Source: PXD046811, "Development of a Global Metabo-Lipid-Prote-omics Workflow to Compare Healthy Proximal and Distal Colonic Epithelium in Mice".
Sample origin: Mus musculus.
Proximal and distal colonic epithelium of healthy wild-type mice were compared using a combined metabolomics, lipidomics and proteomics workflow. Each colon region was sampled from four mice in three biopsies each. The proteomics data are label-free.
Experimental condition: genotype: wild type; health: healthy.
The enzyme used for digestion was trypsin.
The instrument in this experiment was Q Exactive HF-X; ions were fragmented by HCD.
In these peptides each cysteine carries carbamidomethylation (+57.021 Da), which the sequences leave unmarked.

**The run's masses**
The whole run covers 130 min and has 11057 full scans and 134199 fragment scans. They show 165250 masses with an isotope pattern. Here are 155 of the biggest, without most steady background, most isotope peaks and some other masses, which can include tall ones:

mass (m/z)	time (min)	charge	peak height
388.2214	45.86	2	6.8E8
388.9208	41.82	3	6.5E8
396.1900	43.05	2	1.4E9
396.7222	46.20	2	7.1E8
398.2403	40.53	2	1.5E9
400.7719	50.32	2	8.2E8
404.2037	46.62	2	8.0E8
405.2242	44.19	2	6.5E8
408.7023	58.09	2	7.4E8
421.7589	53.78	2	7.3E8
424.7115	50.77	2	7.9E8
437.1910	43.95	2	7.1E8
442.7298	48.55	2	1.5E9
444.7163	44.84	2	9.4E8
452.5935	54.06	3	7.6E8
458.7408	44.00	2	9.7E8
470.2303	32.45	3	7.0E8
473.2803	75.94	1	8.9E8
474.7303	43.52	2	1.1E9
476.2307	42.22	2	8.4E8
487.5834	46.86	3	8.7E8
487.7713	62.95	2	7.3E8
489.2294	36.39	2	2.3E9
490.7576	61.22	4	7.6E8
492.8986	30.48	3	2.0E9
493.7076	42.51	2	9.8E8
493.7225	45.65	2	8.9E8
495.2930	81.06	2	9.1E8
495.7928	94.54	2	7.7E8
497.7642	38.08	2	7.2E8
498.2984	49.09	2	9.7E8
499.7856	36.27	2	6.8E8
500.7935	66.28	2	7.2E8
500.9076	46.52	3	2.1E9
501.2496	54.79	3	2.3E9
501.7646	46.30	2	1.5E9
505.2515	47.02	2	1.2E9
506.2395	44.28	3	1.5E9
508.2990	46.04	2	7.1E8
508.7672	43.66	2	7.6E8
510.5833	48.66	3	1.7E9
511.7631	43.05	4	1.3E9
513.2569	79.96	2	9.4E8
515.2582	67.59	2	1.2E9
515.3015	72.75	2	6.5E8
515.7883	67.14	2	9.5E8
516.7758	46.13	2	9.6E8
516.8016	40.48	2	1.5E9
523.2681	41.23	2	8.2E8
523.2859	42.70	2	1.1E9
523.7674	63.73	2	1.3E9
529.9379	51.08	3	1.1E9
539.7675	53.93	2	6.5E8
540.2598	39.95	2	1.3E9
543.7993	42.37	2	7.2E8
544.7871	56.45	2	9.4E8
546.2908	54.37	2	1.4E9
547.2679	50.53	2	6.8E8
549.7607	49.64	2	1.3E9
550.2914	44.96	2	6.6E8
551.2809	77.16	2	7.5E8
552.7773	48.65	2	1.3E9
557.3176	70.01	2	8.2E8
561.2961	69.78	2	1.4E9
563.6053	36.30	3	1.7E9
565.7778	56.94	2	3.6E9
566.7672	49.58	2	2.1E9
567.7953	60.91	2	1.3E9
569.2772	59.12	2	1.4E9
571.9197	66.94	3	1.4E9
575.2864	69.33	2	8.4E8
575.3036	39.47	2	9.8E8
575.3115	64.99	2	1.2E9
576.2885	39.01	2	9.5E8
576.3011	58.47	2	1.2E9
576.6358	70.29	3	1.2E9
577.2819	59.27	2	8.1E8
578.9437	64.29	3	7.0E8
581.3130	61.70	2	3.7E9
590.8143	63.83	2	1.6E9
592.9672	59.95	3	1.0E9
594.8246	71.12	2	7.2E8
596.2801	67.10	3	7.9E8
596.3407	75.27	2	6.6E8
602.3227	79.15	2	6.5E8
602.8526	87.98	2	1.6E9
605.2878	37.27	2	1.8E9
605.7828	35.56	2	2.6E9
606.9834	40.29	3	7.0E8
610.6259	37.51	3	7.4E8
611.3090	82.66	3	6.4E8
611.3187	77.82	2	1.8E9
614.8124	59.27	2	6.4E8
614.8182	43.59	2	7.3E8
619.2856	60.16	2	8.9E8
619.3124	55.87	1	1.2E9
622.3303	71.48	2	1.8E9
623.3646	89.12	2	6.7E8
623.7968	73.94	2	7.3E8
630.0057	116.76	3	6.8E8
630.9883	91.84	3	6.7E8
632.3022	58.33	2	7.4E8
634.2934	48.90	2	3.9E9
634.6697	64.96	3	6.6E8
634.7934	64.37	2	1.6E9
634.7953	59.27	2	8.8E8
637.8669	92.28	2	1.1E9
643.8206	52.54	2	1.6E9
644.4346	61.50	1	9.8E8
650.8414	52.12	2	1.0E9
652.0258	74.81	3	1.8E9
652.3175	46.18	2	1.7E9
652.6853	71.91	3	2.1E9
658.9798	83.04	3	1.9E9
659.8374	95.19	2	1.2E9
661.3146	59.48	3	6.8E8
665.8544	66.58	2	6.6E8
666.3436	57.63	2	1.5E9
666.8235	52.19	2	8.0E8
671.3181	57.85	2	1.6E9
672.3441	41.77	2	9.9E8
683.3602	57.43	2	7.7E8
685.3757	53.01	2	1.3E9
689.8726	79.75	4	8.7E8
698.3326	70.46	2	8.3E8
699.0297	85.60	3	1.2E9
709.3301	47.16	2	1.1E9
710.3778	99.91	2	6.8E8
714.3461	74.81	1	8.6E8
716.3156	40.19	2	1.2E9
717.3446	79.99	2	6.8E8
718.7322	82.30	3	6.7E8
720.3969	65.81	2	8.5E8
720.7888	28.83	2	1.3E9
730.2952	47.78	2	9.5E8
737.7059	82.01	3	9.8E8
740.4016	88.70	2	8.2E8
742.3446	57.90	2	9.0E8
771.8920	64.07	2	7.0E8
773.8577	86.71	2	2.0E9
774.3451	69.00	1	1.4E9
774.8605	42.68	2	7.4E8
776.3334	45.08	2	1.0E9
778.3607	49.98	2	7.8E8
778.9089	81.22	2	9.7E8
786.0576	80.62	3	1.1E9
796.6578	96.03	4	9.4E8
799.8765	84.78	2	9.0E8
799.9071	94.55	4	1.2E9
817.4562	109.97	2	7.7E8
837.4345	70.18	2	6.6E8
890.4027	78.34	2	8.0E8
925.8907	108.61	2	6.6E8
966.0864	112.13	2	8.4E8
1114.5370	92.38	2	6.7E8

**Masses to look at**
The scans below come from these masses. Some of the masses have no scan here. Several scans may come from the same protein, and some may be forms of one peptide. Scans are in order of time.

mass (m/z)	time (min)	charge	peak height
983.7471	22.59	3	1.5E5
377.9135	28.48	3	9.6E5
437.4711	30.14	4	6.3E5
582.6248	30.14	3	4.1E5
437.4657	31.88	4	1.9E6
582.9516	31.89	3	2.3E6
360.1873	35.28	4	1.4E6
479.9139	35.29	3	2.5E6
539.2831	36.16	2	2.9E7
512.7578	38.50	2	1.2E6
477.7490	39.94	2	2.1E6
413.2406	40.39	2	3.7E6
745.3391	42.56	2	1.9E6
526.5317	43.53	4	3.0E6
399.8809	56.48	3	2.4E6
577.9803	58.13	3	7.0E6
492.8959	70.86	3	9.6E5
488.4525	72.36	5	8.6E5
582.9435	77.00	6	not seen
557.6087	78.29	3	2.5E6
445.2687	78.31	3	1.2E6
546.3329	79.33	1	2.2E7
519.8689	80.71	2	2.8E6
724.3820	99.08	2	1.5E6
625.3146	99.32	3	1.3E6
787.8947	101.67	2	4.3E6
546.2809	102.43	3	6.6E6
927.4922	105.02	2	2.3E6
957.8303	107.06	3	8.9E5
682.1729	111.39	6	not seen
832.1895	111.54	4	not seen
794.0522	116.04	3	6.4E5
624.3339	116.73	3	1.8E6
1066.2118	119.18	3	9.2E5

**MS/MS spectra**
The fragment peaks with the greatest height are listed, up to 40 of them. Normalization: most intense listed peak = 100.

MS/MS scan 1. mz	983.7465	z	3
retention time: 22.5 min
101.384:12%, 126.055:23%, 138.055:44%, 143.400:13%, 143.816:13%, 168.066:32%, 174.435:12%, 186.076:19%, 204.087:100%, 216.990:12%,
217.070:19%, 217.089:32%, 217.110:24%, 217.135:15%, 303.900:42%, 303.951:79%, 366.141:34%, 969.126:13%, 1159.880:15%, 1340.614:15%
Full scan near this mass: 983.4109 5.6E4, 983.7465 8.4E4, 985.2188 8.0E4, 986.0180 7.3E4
Peak annotations: -
ID: no confident match

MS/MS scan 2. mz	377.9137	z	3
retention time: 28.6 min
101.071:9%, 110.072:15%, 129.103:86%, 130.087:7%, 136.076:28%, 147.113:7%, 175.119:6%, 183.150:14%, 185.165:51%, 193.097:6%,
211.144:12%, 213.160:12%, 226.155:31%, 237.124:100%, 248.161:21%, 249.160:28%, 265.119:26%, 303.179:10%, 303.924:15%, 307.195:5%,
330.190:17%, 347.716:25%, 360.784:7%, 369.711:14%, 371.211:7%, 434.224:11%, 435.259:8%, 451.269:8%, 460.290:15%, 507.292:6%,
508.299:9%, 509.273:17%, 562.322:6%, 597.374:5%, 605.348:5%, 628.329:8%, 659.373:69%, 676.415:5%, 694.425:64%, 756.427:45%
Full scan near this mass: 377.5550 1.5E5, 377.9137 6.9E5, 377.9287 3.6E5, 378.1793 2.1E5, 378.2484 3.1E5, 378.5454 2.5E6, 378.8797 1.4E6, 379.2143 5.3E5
Peak annotations:
y(1) +K 147.11
y(5) 597.37
y(6) +P 694.43
y(6)^2 347.72
y(8)^2 +PK 460.29
y(8)^3 307.20
b(2) +IV 213.16
y(1)-H2O 129.10
y(1)-NH3 130.09
y(2)-H2O 226.16
b(4)-NH3^2 211.14
a(2) 185.17
int KPPQ 451.27
int PKPPQK 676.42
imm. Q 101.07
ID: IVPKPPQKPK [very likely]
Looks chimeric with: TYIPPKGETK (3+, m/z 378.54): y(2) 248.16, b(2) 265.12, y(4) 434.22, y(5) 562.32, y(6) 659.37, y(7) 756.43

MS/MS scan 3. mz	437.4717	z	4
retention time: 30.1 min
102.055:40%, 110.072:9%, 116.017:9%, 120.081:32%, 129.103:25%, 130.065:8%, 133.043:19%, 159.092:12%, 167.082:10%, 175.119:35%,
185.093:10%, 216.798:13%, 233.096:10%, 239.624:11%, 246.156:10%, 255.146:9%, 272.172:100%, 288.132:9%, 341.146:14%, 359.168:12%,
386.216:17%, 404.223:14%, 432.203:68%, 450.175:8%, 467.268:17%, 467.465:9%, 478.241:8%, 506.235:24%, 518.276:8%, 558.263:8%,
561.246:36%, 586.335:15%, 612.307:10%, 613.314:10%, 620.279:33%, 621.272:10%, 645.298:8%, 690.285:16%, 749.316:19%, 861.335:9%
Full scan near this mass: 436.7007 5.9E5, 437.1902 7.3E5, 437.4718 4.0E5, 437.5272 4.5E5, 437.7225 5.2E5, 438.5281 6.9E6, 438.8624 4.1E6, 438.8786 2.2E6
Peak annotations:
y(1) +R 175.12
y(2) +A 246.16
y(4) +GT 404.22
y(5) +N 518.28
b(2)^2 +KK 129.10
b(7)^2 386.22
y(6)-NH3 558.26
y(7)-NH3 645.30
imm. E 102.06
imm. W 159.09
ID: KKGAAWEEPSSGNGTAR as its M+1 isotope [very likely]

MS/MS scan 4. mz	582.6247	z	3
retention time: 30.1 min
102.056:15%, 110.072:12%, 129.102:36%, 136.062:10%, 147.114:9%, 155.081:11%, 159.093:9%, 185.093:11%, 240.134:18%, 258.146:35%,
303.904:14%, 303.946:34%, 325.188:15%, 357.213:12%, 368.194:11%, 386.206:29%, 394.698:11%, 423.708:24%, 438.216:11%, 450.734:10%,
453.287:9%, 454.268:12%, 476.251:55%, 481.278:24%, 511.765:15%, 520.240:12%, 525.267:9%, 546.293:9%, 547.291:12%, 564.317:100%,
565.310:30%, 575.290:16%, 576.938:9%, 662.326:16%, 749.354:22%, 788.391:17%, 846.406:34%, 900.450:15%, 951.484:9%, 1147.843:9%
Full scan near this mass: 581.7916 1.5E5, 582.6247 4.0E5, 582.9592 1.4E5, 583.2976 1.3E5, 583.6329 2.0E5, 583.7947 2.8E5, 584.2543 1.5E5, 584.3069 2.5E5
Peak annotations:
y(6) 575.29
y(7) +S 662.33
y(8) +S 749.35
y(9) +P 846.41
y(9)^2 423.71
b(2)^2 +KK 129.10
b(7)^2 386.21
b(8) +E 900.45
b(8)^2 450.73
imm. E 102.06
imm. W 159.09
ID: KKGAAWEEPSSGNGTAR [very likely]

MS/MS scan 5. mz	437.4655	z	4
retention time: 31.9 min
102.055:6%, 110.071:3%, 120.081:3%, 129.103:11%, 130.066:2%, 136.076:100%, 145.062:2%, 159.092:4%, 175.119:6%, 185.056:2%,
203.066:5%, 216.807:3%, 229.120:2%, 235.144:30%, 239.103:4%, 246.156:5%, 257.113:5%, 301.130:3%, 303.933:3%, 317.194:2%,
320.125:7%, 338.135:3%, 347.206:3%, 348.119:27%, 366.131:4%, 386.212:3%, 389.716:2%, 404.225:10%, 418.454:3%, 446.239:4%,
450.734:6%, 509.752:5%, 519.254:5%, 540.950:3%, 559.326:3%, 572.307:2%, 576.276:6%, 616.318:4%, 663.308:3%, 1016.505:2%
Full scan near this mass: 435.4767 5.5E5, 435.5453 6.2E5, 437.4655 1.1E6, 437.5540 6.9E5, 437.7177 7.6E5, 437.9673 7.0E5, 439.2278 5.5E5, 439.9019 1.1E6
Relative to scan 4, this peptide measures about 0.98 Da heavier. Recurring here: scan 4's b(2)^2, b(7)^2 and b(8)^2. Shifted by that mass: scan 4's y(6) to 576.28, y(7) to 663.31.
Peak annotations:
y(1) +R 175.12
y(2) +A 246.16
y(3) +T 347.21
y(4) +G 404.23
y(5) +N[Deamidated] 519.25
y(6) +G 576.28
y(7) +S 663.31
b(2)^2 +KK 129.10
b(7)^2 386.21
b(8)^2 +E 450.73
imm. E 102.06
imm. W 159.09
ID: KKGAAWEEPSSGN[Deamidated]GTAR [near certain]

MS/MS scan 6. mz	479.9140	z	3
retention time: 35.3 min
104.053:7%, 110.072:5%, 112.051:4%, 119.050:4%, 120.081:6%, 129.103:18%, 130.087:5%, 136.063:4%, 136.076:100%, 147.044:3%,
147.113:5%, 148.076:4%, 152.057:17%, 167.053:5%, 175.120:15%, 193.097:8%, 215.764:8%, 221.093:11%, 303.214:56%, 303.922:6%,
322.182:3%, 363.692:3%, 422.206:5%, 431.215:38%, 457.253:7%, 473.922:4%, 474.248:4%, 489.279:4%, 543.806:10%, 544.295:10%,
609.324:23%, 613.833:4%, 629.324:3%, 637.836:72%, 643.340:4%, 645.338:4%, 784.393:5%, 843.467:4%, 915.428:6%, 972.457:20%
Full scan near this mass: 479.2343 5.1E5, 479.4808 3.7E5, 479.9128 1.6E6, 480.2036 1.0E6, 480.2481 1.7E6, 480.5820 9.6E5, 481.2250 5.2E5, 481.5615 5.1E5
Peak annotations:
y(1) +R 175.12
y(2) +K 303.21
y(4) +AD 489.28
y(8) 843.47
y(10)^2 +SR 543.81
y(11)^2 +M 609.32
y(12)^2 +G 637.84
b(2) +YG 221.09
y(12)-NH3^2 629.32
a(2) 193.10
imm. M 104.05
imm. Y 136.08
ID: YGMSRPGSIADKR [near certain]

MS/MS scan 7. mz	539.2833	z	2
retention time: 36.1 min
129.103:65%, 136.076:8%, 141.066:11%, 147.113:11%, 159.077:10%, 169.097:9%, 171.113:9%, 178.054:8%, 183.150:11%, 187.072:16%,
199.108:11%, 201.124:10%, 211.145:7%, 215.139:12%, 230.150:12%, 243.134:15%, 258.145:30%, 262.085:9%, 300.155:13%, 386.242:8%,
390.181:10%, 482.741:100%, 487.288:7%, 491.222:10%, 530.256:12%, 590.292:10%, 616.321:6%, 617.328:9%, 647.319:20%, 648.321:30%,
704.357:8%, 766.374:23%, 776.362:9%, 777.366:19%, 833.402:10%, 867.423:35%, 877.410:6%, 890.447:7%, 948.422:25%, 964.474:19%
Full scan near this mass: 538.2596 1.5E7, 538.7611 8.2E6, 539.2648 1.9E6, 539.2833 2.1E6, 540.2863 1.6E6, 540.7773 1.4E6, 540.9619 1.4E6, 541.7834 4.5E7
Peak annotations:
y(1) +K 147.11
y(7) 766.37
y(8) +T 867.42
y(9) +P 964.47
y(9)^2 482.74
b(2) +IP 211.15
y(1)-H2O 129.10
y(2)-NH3 201.12
a(2) 183.15
imm. Y 136.08
ID: IPTGQEYAAK [very likely]

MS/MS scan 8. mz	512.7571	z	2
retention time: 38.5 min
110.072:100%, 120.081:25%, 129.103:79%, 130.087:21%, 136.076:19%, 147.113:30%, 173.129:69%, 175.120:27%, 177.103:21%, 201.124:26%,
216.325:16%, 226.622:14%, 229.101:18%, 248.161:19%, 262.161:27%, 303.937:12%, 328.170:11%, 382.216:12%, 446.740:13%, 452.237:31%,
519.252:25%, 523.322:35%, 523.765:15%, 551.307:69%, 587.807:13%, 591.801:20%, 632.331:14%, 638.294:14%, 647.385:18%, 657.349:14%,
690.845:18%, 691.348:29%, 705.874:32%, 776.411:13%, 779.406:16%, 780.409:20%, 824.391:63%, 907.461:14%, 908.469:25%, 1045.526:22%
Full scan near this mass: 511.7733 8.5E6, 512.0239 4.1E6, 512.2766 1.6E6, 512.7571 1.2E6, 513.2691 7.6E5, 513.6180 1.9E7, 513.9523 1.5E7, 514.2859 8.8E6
Peak annotations:
y(1) +R 175.12
y(5) 638.29
y(7) +SV 824.39
b(2) +TV 201.12
a(2) 173.13
imm. Y 136.08
ID: TVSVNEGYR [very likely]
Looks chimeric with: RHTGVIPTHHQFITNER (4+, m/z 511.52): b(4) 452.24, y(4) 519.25, b(5) 551.31, y(6) 779.41, y(7) 907.46

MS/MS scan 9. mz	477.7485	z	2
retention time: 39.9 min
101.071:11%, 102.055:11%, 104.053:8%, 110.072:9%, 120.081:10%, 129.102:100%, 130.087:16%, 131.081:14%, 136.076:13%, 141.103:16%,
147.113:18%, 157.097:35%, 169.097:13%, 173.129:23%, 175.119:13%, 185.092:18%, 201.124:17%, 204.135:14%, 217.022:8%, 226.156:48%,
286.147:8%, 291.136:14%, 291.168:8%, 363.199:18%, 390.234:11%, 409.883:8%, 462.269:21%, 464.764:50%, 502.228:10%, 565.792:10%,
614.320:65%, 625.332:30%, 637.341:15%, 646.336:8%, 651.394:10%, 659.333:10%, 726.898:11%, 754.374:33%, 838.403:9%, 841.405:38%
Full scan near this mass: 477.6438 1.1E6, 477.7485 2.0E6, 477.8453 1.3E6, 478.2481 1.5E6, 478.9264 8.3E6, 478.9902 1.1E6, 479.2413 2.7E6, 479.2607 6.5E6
Peak annotations:
y(1) +R 175.12
y(3) +ST 363.20
y(4) +V 462.27
y(5) +Y 625.33
y(6) +E 754.37
y(7) +S 841.41
b(2) +LS 201.12
a(2) 173.13
imm. E 102.06
imm. Y 136.08
ID: LSEYVSTR [near certain]

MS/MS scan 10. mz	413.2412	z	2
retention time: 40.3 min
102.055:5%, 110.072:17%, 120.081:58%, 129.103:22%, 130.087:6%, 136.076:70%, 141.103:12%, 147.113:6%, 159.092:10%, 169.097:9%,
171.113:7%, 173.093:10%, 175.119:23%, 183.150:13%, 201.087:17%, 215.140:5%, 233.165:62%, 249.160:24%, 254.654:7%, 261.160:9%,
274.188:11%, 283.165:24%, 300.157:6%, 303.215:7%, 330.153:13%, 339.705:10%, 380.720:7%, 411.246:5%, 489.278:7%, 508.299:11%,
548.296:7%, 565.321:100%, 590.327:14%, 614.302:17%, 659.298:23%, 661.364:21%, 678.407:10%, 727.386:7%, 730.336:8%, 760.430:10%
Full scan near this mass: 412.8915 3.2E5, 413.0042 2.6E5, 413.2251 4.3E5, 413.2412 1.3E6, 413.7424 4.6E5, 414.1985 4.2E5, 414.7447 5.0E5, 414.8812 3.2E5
Peak annotations:
y(1) +R 175.12
y(2) +V 274.19
y(3) +H 411.25
y(4) +P 508.30
y(4)^2 254.65
y(5) +G 565.32
y(5)^2 283.17
y(6) +I 678.41
y(6)^2 339.71
b(2) +FI 261.16
y(5)-NH3 548.30
a(2) 233.17
int IG 171.11
imm. H 110.07
imm. F 120.08
ID: FIGPHVR [near certain]
Looks chimeric with: YLAEVATGEKR (3+, m/z 412.89): y(2) 303.22, y(4) 489.28, y(5) 590.33, y(6) 661.36, y(7) 760.43

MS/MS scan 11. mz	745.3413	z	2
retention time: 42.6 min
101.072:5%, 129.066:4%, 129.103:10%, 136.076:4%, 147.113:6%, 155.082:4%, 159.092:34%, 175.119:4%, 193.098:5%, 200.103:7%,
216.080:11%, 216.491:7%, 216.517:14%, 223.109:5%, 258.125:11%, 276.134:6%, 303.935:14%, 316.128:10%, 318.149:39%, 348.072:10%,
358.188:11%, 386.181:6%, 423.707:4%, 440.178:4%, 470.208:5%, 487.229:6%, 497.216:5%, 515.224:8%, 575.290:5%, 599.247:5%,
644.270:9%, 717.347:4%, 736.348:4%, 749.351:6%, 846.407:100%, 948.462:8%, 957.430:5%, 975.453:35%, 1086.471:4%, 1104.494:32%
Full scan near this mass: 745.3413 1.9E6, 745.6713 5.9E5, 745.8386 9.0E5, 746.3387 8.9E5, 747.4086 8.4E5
Against scan 4, this peptide measures about 256.18 Da lighter. Shared peaks include scan 4's y(6), y(8), y(9) and y(9)^2. Moved by the same mass: that scan's b(8) to 644.27 (b(6) here).
Peak annotations:
y(1) +R 175.12
y(6) 575.29
y(8) +SS 749.35
y(9) +P 846.41
y(9)^2 423.71
y(10) +E 975.45
y(11) +E 1104.49
b(2) +GA 129.07
b(3) +A 200.10
b(4) +W 386.18
b(5) +E 515.22
b(6) +E 644.27
y(10)-H2O 957.43
y(11)-H2O 1086.47
b(5)-H2O 497.22
a(2) 101.07
a(4) 358.19
a(5) 487.23
int AW 258.13
int WE 316.13
imm. W 159.09
ID: GAAWEEPSSGNGTAR [near certain]

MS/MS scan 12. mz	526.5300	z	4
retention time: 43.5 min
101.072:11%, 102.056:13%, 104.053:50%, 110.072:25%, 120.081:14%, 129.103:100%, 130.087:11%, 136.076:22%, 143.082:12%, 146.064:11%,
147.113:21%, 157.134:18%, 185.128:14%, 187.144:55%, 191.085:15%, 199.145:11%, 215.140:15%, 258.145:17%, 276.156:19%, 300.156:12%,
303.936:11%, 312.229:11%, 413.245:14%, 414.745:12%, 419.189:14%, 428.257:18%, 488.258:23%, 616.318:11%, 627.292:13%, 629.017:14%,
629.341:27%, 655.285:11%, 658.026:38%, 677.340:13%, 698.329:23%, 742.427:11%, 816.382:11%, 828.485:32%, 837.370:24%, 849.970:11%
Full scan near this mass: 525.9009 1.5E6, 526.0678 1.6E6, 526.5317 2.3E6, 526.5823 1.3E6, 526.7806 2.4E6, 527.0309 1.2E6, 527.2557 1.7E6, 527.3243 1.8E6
Peak annotations:
y(1) +K 147.11
y(2) +E 276.16
y(7) 828.49
y(7)^2 414.75
y(14)^2 849.97
y(16)^3 +SV 629.02
y(17)^3 +S 658.03
y(1)-H2O 129.10
y(1)-NH3 130.09
y(2)-H2O 258.15
a(2) 191.09
imm. Q 101.07
imm. E 102.06
imm. M 104.05
ID: MSSVKEEQDIKPVIKDEK [very likely]

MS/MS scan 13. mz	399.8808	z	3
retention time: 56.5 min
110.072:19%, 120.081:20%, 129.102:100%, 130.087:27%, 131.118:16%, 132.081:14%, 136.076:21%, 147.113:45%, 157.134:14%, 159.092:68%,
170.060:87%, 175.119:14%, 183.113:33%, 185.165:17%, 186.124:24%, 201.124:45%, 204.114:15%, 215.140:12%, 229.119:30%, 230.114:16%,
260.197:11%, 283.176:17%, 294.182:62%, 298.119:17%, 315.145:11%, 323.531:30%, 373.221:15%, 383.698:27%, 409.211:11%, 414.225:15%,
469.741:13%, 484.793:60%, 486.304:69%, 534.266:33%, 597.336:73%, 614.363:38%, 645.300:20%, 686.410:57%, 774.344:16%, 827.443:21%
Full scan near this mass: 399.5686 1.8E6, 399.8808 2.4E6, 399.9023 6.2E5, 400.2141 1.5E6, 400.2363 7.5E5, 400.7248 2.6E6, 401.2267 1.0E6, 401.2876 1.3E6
Peak annotations:
y(1) +K 147.11
y(2) +F 294.18
y(3) +D 409.21
y(7) 827.44
y(7)^2 414.23
y(1)-H2O 129.10
y(1)-NH3 130.09
y(8)-H2O^2 469.74
y(9)-NH3^2 534.27
imm. H 110.07
imm. F 120.08
ID: IQEPAHLDFK [very likely]

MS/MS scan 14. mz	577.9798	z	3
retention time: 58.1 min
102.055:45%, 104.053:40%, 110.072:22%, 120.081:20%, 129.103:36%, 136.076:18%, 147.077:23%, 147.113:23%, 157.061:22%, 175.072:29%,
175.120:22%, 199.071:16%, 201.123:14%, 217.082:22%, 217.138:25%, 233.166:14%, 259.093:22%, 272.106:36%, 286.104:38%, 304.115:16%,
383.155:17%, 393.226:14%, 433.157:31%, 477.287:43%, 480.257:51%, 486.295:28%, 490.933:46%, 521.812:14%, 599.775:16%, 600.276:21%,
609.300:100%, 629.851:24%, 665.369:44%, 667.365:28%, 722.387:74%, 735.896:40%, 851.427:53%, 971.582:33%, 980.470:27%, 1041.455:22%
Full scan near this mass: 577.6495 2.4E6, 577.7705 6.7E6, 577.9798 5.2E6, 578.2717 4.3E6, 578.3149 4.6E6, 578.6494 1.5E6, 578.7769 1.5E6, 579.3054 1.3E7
Peak annotations:
y(1) +K 147.11
y(8) 971.58
y(8)^2 486.30
y(9)^2 +A 521.81
y(11)^2 +SE 629.85
y(12)^2 +A 665.37
y(1)-H2O 129.10
b(3)-H2O 272.11
imm. E 102.06
imm. M 104.05
imm. H 110.07
ID: GTMIASEAPLLHHQVK [very likely]
Looks chimeric with: SSEEIESAFR (2+, m/z 577.77): b(2) 175.07, y(1) 175.12, b(3) 304.12, y(3) 393.23, b(4) 433.16, y(4) 480.26, y(5) 609.30, y(6) 722.39, y(7) 851.43, y(8) 980.47

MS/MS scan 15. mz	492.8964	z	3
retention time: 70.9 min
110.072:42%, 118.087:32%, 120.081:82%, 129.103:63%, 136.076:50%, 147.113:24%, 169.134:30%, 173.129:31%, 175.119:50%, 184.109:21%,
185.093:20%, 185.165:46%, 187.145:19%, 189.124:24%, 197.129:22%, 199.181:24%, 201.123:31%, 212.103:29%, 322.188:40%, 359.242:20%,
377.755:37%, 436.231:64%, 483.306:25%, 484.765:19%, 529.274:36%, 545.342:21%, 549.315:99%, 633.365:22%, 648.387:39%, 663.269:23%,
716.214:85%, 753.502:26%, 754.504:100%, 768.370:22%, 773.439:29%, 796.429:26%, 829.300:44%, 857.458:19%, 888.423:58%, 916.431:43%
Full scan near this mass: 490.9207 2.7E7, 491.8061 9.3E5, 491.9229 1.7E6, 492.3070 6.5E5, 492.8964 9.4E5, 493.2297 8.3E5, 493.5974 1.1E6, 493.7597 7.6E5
Peak annotations:
y(1) +R 175.12
y(3) +FN 436.23
y(4) +I 549.32
y(5) +V 648.39
b(6) 716.21
b(7) +I 829.30
imm. H 110.07
imm. F 120.08
ID: HMCDGDIVIFNR [very likely]

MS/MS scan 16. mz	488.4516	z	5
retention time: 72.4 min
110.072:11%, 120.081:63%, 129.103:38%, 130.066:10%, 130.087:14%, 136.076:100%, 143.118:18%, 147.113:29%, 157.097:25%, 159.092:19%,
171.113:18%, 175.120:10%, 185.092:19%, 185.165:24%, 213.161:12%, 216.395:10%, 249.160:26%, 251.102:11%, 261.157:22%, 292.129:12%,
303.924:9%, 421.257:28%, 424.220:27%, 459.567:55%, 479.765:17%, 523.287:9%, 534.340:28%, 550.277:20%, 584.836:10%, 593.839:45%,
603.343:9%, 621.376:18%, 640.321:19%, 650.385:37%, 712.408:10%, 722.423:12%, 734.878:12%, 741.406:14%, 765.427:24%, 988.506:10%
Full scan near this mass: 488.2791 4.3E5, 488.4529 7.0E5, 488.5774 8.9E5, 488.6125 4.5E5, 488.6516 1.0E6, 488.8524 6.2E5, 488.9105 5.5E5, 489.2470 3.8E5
Peak annotations:
y(1) +K 147.11
y(2) +N 261.16
y(3) +Y 424.22
y(4) +V 523.29
b(2) +VA 171.11
b(13)^2 734.88
y(1)-H2O 129.10
y(1)-NH3 130.09
b(7)-H2O 722.42
a(2) 143.12
imm. H 110.07
imm. F 120.08
imm. Y 136.08
imm. W 159.09
ID: VALQAEKLDHHPEWFNVYNK [very likely]
Looks chimeric with: YLRPPNTSLFVR (3+, m/z 488.28): y(1) 175.12, y(3) 421.26, y(4) 534.34, y(5) 621.38, b(6) 741.41

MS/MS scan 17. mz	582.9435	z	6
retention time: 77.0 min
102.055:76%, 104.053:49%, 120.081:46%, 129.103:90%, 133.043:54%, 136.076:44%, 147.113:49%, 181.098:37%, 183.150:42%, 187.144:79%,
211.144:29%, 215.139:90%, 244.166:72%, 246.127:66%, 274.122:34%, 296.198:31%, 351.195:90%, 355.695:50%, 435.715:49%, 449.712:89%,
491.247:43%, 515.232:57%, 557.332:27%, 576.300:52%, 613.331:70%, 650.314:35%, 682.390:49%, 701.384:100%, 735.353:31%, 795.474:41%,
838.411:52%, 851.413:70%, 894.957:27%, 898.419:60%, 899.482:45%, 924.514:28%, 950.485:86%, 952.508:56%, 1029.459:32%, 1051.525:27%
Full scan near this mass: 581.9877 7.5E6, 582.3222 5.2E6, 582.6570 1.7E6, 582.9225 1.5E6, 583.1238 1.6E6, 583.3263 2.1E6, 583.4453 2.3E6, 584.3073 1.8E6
Peak annotations: -
ID: no peptide assigned

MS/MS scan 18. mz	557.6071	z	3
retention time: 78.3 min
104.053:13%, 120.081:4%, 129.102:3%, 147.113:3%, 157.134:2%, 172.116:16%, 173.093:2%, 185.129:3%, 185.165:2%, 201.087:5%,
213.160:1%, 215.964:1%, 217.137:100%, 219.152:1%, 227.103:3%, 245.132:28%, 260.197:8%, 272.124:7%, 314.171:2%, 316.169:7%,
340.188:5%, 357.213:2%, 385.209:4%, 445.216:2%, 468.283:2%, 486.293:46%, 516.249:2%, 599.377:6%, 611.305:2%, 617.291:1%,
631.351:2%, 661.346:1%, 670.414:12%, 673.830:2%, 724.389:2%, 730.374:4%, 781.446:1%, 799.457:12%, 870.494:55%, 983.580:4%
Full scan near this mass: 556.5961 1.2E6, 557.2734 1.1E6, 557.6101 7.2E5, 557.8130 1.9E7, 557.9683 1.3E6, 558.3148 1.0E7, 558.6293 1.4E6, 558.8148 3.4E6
Peak annotations: -
ID: no peptide assigned

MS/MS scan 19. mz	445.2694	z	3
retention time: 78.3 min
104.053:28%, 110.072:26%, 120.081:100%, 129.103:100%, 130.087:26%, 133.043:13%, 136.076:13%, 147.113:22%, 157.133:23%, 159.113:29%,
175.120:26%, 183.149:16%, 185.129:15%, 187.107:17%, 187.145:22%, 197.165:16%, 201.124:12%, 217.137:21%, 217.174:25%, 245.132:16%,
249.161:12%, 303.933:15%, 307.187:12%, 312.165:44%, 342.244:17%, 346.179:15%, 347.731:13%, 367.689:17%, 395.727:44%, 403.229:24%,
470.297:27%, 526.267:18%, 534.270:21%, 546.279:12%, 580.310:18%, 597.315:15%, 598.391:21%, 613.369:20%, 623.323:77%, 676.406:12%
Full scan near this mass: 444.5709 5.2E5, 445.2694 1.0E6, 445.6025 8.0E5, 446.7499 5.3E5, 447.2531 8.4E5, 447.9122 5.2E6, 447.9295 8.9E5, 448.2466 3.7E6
Peak annotations:
y(1) +K 147.11
y(4) +TFM 526.27
y(5) +P 623.32
y(5)^2 312.17
b(4) 470.30
b(5) +K 598.39
y(1)-H2O 129.10
y(1)-NH3 130.09
b(6)-NH3^2 347.73
int PTF 346.18
imm. M 104.05
imm. F 120.08
ID: KLLDKLPTFMK [near certain]

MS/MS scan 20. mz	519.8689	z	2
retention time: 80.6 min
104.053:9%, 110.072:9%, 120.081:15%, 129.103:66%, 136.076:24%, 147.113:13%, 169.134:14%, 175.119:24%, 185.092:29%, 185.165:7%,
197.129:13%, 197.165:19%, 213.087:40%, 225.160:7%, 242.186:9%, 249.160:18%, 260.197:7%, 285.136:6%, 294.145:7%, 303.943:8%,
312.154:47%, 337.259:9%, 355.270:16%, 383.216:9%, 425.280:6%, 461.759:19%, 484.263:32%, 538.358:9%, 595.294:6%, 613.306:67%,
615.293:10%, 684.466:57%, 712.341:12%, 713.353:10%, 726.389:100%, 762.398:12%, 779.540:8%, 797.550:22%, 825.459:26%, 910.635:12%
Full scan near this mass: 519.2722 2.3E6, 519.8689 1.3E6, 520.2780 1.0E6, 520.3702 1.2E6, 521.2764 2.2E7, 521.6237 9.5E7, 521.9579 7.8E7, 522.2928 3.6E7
Peak annotations:
y(1) +K 147.11
y(2) +I 260.20
y(6) 684.47
y(7) +I 797.55
y(8) +L 910.64
b(2) +KL 242.19
b(3) +I 355.27
b(7) 779.54
y(1)-H2O 129.10
b(2)-NH3 225.16
b(3)-H2O 337.26
ID: KLIPLTIIK [near certain]

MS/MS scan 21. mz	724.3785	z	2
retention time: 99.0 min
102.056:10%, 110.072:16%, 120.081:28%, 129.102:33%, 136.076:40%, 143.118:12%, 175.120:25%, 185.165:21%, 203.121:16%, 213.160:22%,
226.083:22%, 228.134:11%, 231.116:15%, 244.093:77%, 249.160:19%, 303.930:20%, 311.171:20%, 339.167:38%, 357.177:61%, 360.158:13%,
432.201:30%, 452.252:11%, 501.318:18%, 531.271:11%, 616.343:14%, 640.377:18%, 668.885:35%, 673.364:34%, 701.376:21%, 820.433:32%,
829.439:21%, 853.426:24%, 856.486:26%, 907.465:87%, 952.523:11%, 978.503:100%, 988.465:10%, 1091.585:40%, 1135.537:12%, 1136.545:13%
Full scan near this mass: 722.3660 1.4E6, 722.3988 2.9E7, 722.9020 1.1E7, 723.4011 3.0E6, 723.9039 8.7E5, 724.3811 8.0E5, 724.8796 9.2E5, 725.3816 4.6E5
Peak annotations:
y(1) +R 175.12
y(4) +NIV 501.32
y(5) +D 616.34
y(6) +G 673.36
y(7) +F 820.43
y(8) +S 907.47
y(9) +A 978.50
y(10) +L 1091.59
b(2) +EN 244.09
b(3) +L 357.18
b(2)-H2O 226.08
b(3)-H2O 339.17
b(4)-H2O 452.25
a(1) 102.06
int IV-CO 185.17
int IV 213.16
int NL 228.13
imm. F 120.08
ID: ENLLASFGDNIVR [near certain]

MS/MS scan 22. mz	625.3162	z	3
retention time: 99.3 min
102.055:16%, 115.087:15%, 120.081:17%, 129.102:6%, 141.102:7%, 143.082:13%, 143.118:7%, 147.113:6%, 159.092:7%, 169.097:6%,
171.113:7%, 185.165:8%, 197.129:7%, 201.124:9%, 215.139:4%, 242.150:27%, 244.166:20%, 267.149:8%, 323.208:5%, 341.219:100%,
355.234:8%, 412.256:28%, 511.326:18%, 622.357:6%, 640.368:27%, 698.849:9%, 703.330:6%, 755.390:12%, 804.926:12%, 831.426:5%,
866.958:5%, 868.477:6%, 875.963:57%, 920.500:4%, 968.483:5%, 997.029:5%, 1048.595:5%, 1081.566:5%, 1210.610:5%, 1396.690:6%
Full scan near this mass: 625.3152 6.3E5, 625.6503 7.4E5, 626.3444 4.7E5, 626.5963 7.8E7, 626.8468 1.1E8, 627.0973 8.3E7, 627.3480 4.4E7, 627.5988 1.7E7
Peak annotations:
y(1) +K 147.11
y(1)-H2O 129.10
a(2) 267.15
imm. E 102.06
imm. F 120.08
ID: FFGILYENCYHILGK [toss-up]; or SLWTQKSENESLPEPK as its M+1 isotope [long shot]
More than one sequence is compatible with the scan.

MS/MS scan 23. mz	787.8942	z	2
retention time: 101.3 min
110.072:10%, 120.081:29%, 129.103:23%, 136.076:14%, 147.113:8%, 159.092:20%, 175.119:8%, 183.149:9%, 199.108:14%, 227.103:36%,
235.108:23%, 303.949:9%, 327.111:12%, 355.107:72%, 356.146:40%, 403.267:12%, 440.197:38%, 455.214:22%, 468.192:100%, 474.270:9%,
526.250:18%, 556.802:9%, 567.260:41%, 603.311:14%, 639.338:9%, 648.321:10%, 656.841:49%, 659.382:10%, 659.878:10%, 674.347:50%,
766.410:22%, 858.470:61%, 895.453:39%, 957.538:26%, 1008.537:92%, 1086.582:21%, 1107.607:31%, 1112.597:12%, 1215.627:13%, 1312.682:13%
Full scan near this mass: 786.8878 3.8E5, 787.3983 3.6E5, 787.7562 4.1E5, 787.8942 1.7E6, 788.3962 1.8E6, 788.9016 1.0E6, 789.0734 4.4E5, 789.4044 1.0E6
Peak annotations:
y(1) +R 175.12
y(4) +ELG 474.27
y(5) +E 603.31
y(6) +A 674.35
y(8) +AI 858.47
y(9) +V 957.54
y(10) +E 1086.58
y(11) +E 1215.63
y(12) +P 1312.68
y(12)^2 656.84
y(12)-NH3^2 648.32
a(2) 235.11
int PEE 356.15
int PEEV 455.21
int PEEVA 526.25
int PEEVAI 639.34
imm. F 120.08
ID: DFPEEVAIAEELGR [very likely]

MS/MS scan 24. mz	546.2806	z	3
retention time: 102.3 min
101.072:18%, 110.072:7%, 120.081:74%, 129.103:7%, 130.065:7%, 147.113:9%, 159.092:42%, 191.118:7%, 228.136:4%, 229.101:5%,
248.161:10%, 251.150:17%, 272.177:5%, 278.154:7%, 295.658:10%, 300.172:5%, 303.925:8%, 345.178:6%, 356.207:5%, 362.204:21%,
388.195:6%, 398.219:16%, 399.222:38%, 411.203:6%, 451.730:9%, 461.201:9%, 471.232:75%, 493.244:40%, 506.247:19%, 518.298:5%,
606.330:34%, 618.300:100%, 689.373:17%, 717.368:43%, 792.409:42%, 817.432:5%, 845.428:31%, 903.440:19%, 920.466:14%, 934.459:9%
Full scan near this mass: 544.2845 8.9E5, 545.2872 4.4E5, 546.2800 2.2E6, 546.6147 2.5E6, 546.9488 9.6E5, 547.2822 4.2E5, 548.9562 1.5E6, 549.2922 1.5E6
Peak annotations:
y(1) +K 147.11
y(2) +T 248.16
y(3) +N 362.20
y(4) +M 493.24
y(5) +L 606.33
y(6) +W 792.41
y(7) +Q 920.47
b(3) +RAQ 356.21
b(4) +D 471.23
b(5) +F 618.30
b(6) +V 717.37
b(7) +Q 845.43
y(1)-H2O 129.10
y(3)-NH3 345.18
y(6)-NH3^2 388.20
y(7)-NH3 903.44
y(7)-H2O^2 451.73
a(6) 689.37
a(7) 817.43
int VQ 228.14
int WL-CO 272.18
int WL 300.17
imm. Q 101.07
imm. F 120.08
imm. W 159.09
ID: RAQDFVQWLMNTK [near certain]

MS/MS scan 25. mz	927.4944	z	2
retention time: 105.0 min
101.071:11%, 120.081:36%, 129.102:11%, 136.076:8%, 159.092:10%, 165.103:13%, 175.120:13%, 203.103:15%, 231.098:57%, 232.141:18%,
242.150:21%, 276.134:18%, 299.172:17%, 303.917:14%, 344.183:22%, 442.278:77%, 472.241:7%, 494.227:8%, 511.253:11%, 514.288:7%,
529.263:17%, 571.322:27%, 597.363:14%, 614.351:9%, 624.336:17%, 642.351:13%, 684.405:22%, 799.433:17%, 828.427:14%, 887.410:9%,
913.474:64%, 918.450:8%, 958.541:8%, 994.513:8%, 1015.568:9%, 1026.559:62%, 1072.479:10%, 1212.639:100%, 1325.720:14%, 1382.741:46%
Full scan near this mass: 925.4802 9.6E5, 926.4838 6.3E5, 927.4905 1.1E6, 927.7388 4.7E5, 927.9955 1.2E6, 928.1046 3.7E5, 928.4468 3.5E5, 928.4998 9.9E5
Peak annotations:
y(1) +R 175.12
y(2) +G 232.14
y(4) +PI 442.28
y(5) +E 571.32
y(6) +I 684.41
y(7) +D 799.43
y(8) +N 913.47
y(9) +I 1026.56
y(10) +W 1212.64
y(11) +L 1325.72
y(12) +G 1382.74
b(2) +TE 231.10
b(3) +L 344.18
b(4) +Q 472.24
b(5) +G 529.26
b(6) +L 642.35
b(7) +W 828.43
b(5)-H2O 511.25
b(6)-H2O 624.34
a(2) 203.10
a(6) 614.35
int LQ 242.15
int LQG 299.17
imm. Q 101.07
imm. W 159.09
ID: TELQGLWINDIEPIGR [near certain]

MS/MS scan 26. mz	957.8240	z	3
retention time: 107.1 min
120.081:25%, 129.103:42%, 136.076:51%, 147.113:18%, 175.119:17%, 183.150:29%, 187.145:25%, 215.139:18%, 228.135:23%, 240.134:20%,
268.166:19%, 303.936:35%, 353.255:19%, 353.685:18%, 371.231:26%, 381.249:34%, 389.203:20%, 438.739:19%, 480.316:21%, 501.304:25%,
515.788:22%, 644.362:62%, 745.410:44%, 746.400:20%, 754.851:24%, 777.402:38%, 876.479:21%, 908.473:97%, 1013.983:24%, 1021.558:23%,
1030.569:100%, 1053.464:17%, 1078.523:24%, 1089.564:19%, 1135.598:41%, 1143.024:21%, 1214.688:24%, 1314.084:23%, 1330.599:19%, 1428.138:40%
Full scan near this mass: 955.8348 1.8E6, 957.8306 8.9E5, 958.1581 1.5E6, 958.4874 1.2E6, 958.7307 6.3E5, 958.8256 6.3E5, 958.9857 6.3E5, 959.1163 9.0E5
Peak annotations:
y(1) +K 147.11
y(6) 644.36
y(7) +T 745.41
y(8) +Y 908.47
y(9) +I 1021.56
y(10) +N 1135.60
b(3) +EKI 371.23
y(1)-H2O 129.10
b(2)-H2O 240.13
b(11)-NH3 1330.60
imm. F 120.08
imm. Y 136.08
ID: EKIPLQFSEDCLYLNIYTPADLTK [very likely]

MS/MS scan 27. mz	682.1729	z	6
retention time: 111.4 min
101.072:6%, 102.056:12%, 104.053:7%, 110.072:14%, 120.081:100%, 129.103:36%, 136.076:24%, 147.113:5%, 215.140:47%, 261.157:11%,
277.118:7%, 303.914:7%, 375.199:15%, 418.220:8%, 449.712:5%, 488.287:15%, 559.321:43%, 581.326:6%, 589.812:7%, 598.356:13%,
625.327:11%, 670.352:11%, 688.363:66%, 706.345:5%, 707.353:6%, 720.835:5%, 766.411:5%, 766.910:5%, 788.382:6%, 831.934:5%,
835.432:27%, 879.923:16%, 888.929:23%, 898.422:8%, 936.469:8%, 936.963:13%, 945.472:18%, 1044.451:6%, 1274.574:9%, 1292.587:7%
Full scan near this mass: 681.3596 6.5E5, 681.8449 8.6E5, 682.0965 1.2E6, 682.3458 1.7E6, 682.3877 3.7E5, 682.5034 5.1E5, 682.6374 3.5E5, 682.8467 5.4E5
Peak annotations:
y(1) +K 147.11
b(10)^2 589.81
b(11)^2 +A 625.33
b(13)^2 +YY 788.38
y(1)-H2O 129.10
imm. Q 101.07
imm. E 102.06
imm. M 104.05
imm. H 110.07
imm. F 120.08
imm. Y 136.08
ID: HTWAFLHTLAAYYPDRPTPEQQQDMAQFIHIFSK [toss-up]

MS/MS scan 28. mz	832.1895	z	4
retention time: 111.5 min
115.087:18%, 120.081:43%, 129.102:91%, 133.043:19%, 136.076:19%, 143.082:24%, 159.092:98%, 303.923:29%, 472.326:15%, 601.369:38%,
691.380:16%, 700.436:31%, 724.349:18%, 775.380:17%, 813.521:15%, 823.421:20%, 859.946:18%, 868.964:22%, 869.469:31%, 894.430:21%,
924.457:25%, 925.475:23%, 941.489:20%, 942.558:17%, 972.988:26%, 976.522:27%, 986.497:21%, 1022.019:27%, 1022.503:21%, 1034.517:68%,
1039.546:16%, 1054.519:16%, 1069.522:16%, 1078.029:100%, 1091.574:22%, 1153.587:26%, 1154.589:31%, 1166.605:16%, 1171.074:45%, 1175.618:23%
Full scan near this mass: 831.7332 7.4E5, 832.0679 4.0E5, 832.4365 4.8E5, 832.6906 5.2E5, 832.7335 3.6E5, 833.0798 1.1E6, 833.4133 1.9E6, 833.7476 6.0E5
Peak annotations:
y(10) 1154.59
y(15)^2 869.47
y(19)^2 1091.57
b(7) 976.52
y(1)-H2O 129.10
y(8)-NH3 925.48
imm. F 120.08
imm. C(cam) 133.04
imm. Y 136.08
imm. W 159.09
ID: KWIFQLCPATETIVENLKPN[Deamidated]TVYEFGVK [long shot]; or KWIFQLCPATETIVEN[Deamidated]LKPNTVYEFGVK [long shot]
The site of the modification is ambiguous.

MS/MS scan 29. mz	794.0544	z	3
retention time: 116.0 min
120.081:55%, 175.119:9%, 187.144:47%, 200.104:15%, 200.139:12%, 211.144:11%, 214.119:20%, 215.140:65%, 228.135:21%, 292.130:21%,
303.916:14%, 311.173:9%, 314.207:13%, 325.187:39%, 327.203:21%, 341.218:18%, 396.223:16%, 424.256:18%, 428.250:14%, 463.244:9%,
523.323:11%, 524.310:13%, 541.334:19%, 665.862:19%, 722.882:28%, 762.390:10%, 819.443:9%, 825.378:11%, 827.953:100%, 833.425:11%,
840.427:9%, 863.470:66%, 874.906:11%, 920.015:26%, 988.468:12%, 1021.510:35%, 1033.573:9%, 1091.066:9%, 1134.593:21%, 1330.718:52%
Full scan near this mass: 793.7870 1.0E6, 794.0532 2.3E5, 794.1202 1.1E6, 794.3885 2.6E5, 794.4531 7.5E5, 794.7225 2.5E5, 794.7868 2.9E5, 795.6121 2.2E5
Peak annotations:
y(13)^2 825.38
y(14)^2 +V 874.91
y(16)^2 +NL 988.47
b(3) +SGF 292.13
b(15)-NH3^2 840.43
imm. F 120.08
ID: SGFINLVFQHFSYGVNEMYK [toss-up]
Looks chimeric with: TLVNLLAPLNPVLSTAALDCKR (3+, m/z 793.79): y(1) 175.12, b(2) 215.14, b(3) 314.21, b(4) 428.25, y(3) 463.24, b(5) 541.33, y(6) 762.39, y(7) 833.43, y(9) 1021.51, y(10) 1134.59, y(12) 1330.72

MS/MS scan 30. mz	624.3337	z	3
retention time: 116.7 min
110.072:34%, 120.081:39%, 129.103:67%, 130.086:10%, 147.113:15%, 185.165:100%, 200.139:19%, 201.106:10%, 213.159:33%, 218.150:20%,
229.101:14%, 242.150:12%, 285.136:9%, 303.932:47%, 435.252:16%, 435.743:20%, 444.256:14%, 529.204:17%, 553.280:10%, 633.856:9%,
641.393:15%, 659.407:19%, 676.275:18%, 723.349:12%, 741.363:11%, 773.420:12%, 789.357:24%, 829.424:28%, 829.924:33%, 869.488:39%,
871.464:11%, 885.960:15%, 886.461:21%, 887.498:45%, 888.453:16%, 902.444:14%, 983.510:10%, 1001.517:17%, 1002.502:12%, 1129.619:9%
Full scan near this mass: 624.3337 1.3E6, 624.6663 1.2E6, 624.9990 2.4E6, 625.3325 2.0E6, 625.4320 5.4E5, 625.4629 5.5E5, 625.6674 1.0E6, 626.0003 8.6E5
Peak annotations: -
ID: none found

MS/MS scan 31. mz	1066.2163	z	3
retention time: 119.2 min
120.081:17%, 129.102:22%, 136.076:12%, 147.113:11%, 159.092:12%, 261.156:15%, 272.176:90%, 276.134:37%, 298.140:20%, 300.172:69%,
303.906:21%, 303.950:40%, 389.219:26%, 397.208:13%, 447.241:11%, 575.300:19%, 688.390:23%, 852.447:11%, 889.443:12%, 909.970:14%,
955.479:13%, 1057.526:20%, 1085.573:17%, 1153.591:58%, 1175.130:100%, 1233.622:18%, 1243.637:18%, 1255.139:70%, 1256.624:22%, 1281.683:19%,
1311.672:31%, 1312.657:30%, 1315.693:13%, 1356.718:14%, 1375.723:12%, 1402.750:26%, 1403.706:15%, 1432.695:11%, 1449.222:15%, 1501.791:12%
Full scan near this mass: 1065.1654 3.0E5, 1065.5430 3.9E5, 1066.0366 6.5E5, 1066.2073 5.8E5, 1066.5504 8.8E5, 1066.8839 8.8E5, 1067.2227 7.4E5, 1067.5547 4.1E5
Peak annotations:
y(1) +K 147.11
y(10) 1153.59
y(11) +K 1281.68
y(21)^2 1175.13
y(22)^2 +C 1255.14
y(23)^2 +L 1311.67
y(24)^2 +Q 1375.72
y(25)^2 +F 1449.22
b(2) +WI 300.17
b(3) +F 447.24
b(4) +Q 575.30
b(5) +L 688.39
y(1)-H2O 129.10
a(2) 272.18
int FQ 276.13
int IFQ 389.22
imm. F 120.08
imm. Y 136.08
imm. W 159.09
ID: WIFQLCPATETIVENLKPNTVYEFGVK [very likely]

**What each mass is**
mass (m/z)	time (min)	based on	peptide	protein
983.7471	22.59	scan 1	no label	-
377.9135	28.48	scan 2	IVPKPPQKPK	Abi3bp
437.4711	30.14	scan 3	KKGAAWEEPSSGNGTAR as its M+1 isotope	Rcc2
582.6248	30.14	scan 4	KKGAAWEEPSSGNGTAR	Rcc2
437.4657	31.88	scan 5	KKGAAWEEPSSGN[Deamidated]GTAR	Rcc2
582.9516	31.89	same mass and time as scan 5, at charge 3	KKGAAWEEPSSGN[Deamidated]GTAR	Rcc2
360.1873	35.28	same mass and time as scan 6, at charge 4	YGMSRPGSIADKR	Mrpl24
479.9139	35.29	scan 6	YGMSRPGSIADKR	Mrpl24
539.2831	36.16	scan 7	IPTGQEYAAK	Camk2d
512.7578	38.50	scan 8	TVSVNEGYR	Mtmr12
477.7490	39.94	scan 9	LSEYVSTR	B4galnt3
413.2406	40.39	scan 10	FIGPHVR	Abi3bp
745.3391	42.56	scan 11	GAAWEEPSSGNGTAR	Rcc2
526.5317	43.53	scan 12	MSSVKEEQDIKPVIKDEK	Safb2
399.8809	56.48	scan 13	IQEPAHLDFK	Gsdmc3
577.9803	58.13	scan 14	GTMIASEAPLLHHQVK	Mrpl24
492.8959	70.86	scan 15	HMCDGDIVIFNR	Polr2a
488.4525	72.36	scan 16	VALQAEKLDHHPEWFNVYNK	Pcbd1
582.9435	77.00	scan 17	no label	-
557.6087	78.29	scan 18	no label	-
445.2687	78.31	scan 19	KLLDKLPTFMK	Gsdmc3 (or a close relative)
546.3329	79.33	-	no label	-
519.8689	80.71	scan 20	KLIPLTIIK	Abi3bp
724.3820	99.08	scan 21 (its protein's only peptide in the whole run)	ENLLASFGDNIVR	Jmjd8 (rests on one peptide)
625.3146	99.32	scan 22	FFGILYENCYHILGK (uncertain)	Xpo5, if the peptide is right
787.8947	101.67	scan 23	DFPEEVAIAEELGR	Gcg
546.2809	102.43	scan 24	RAQDFVQWLMNTK	Gcg
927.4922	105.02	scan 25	TELQGLWINDIEPIGR	Gsdmc3
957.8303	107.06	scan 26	EKIPLQFSEDCLYLNIYTPADLTK	Ces1e
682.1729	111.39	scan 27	HTWAFLHTLAAYYPDRPTPEQQQDMAQFIHIFSK (uncertain)	Gfer, if the peptide is right
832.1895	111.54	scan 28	KWIFQLCPATETIVENLKPN[Deamidated]TVYEFGVK (only a guess)	Abi3bp, if the peptide is right
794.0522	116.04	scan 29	SGFINLVFQHFSYGVNEMYK (uncertain)	L2hgdh, if the peptide is right
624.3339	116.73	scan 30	no label	-
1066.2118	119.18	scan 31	WIFQLCPATETIVENLKPNTVYEFGVK	Abi3bp

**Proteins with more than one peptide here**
- Scans 2, 10, 20 and 31: 4 peptides of ABI family member 3 binding protein (Abi3bp, A0A338P6S8). These scans cover residues 169-195, 238-246, 582-591 and 1360-1366 of its 1637 residues. Scan 28 may belong here too.
- Scans 3, 4, 5 and 11: 2 peptides of Protein RCC2 (Rcc2, Q8BK67). These scans cover residues 4-20 of its 520 residues.
- Scans 6 and 14: 2 peptides of Large ribosomal subunit protein uL24m (Mrpl24, Q9CQ06). These scans cover residues 21-33 and 106-121 of its 216 residues.
- Scans 13, 19 and 25: 3 peptides of Gasdermin-C3 (Gsdmc3, Q8CB12). These scans cover residues 130-140 and 249-274 of its 480 residues. 1 of the peptides could also come from a close relative.
- Scans 23 and 24: 2 peptides of Pro-glucagon (Gcg, P55095). These scans cover residues 70-82 and 131-144 of its 180 residues.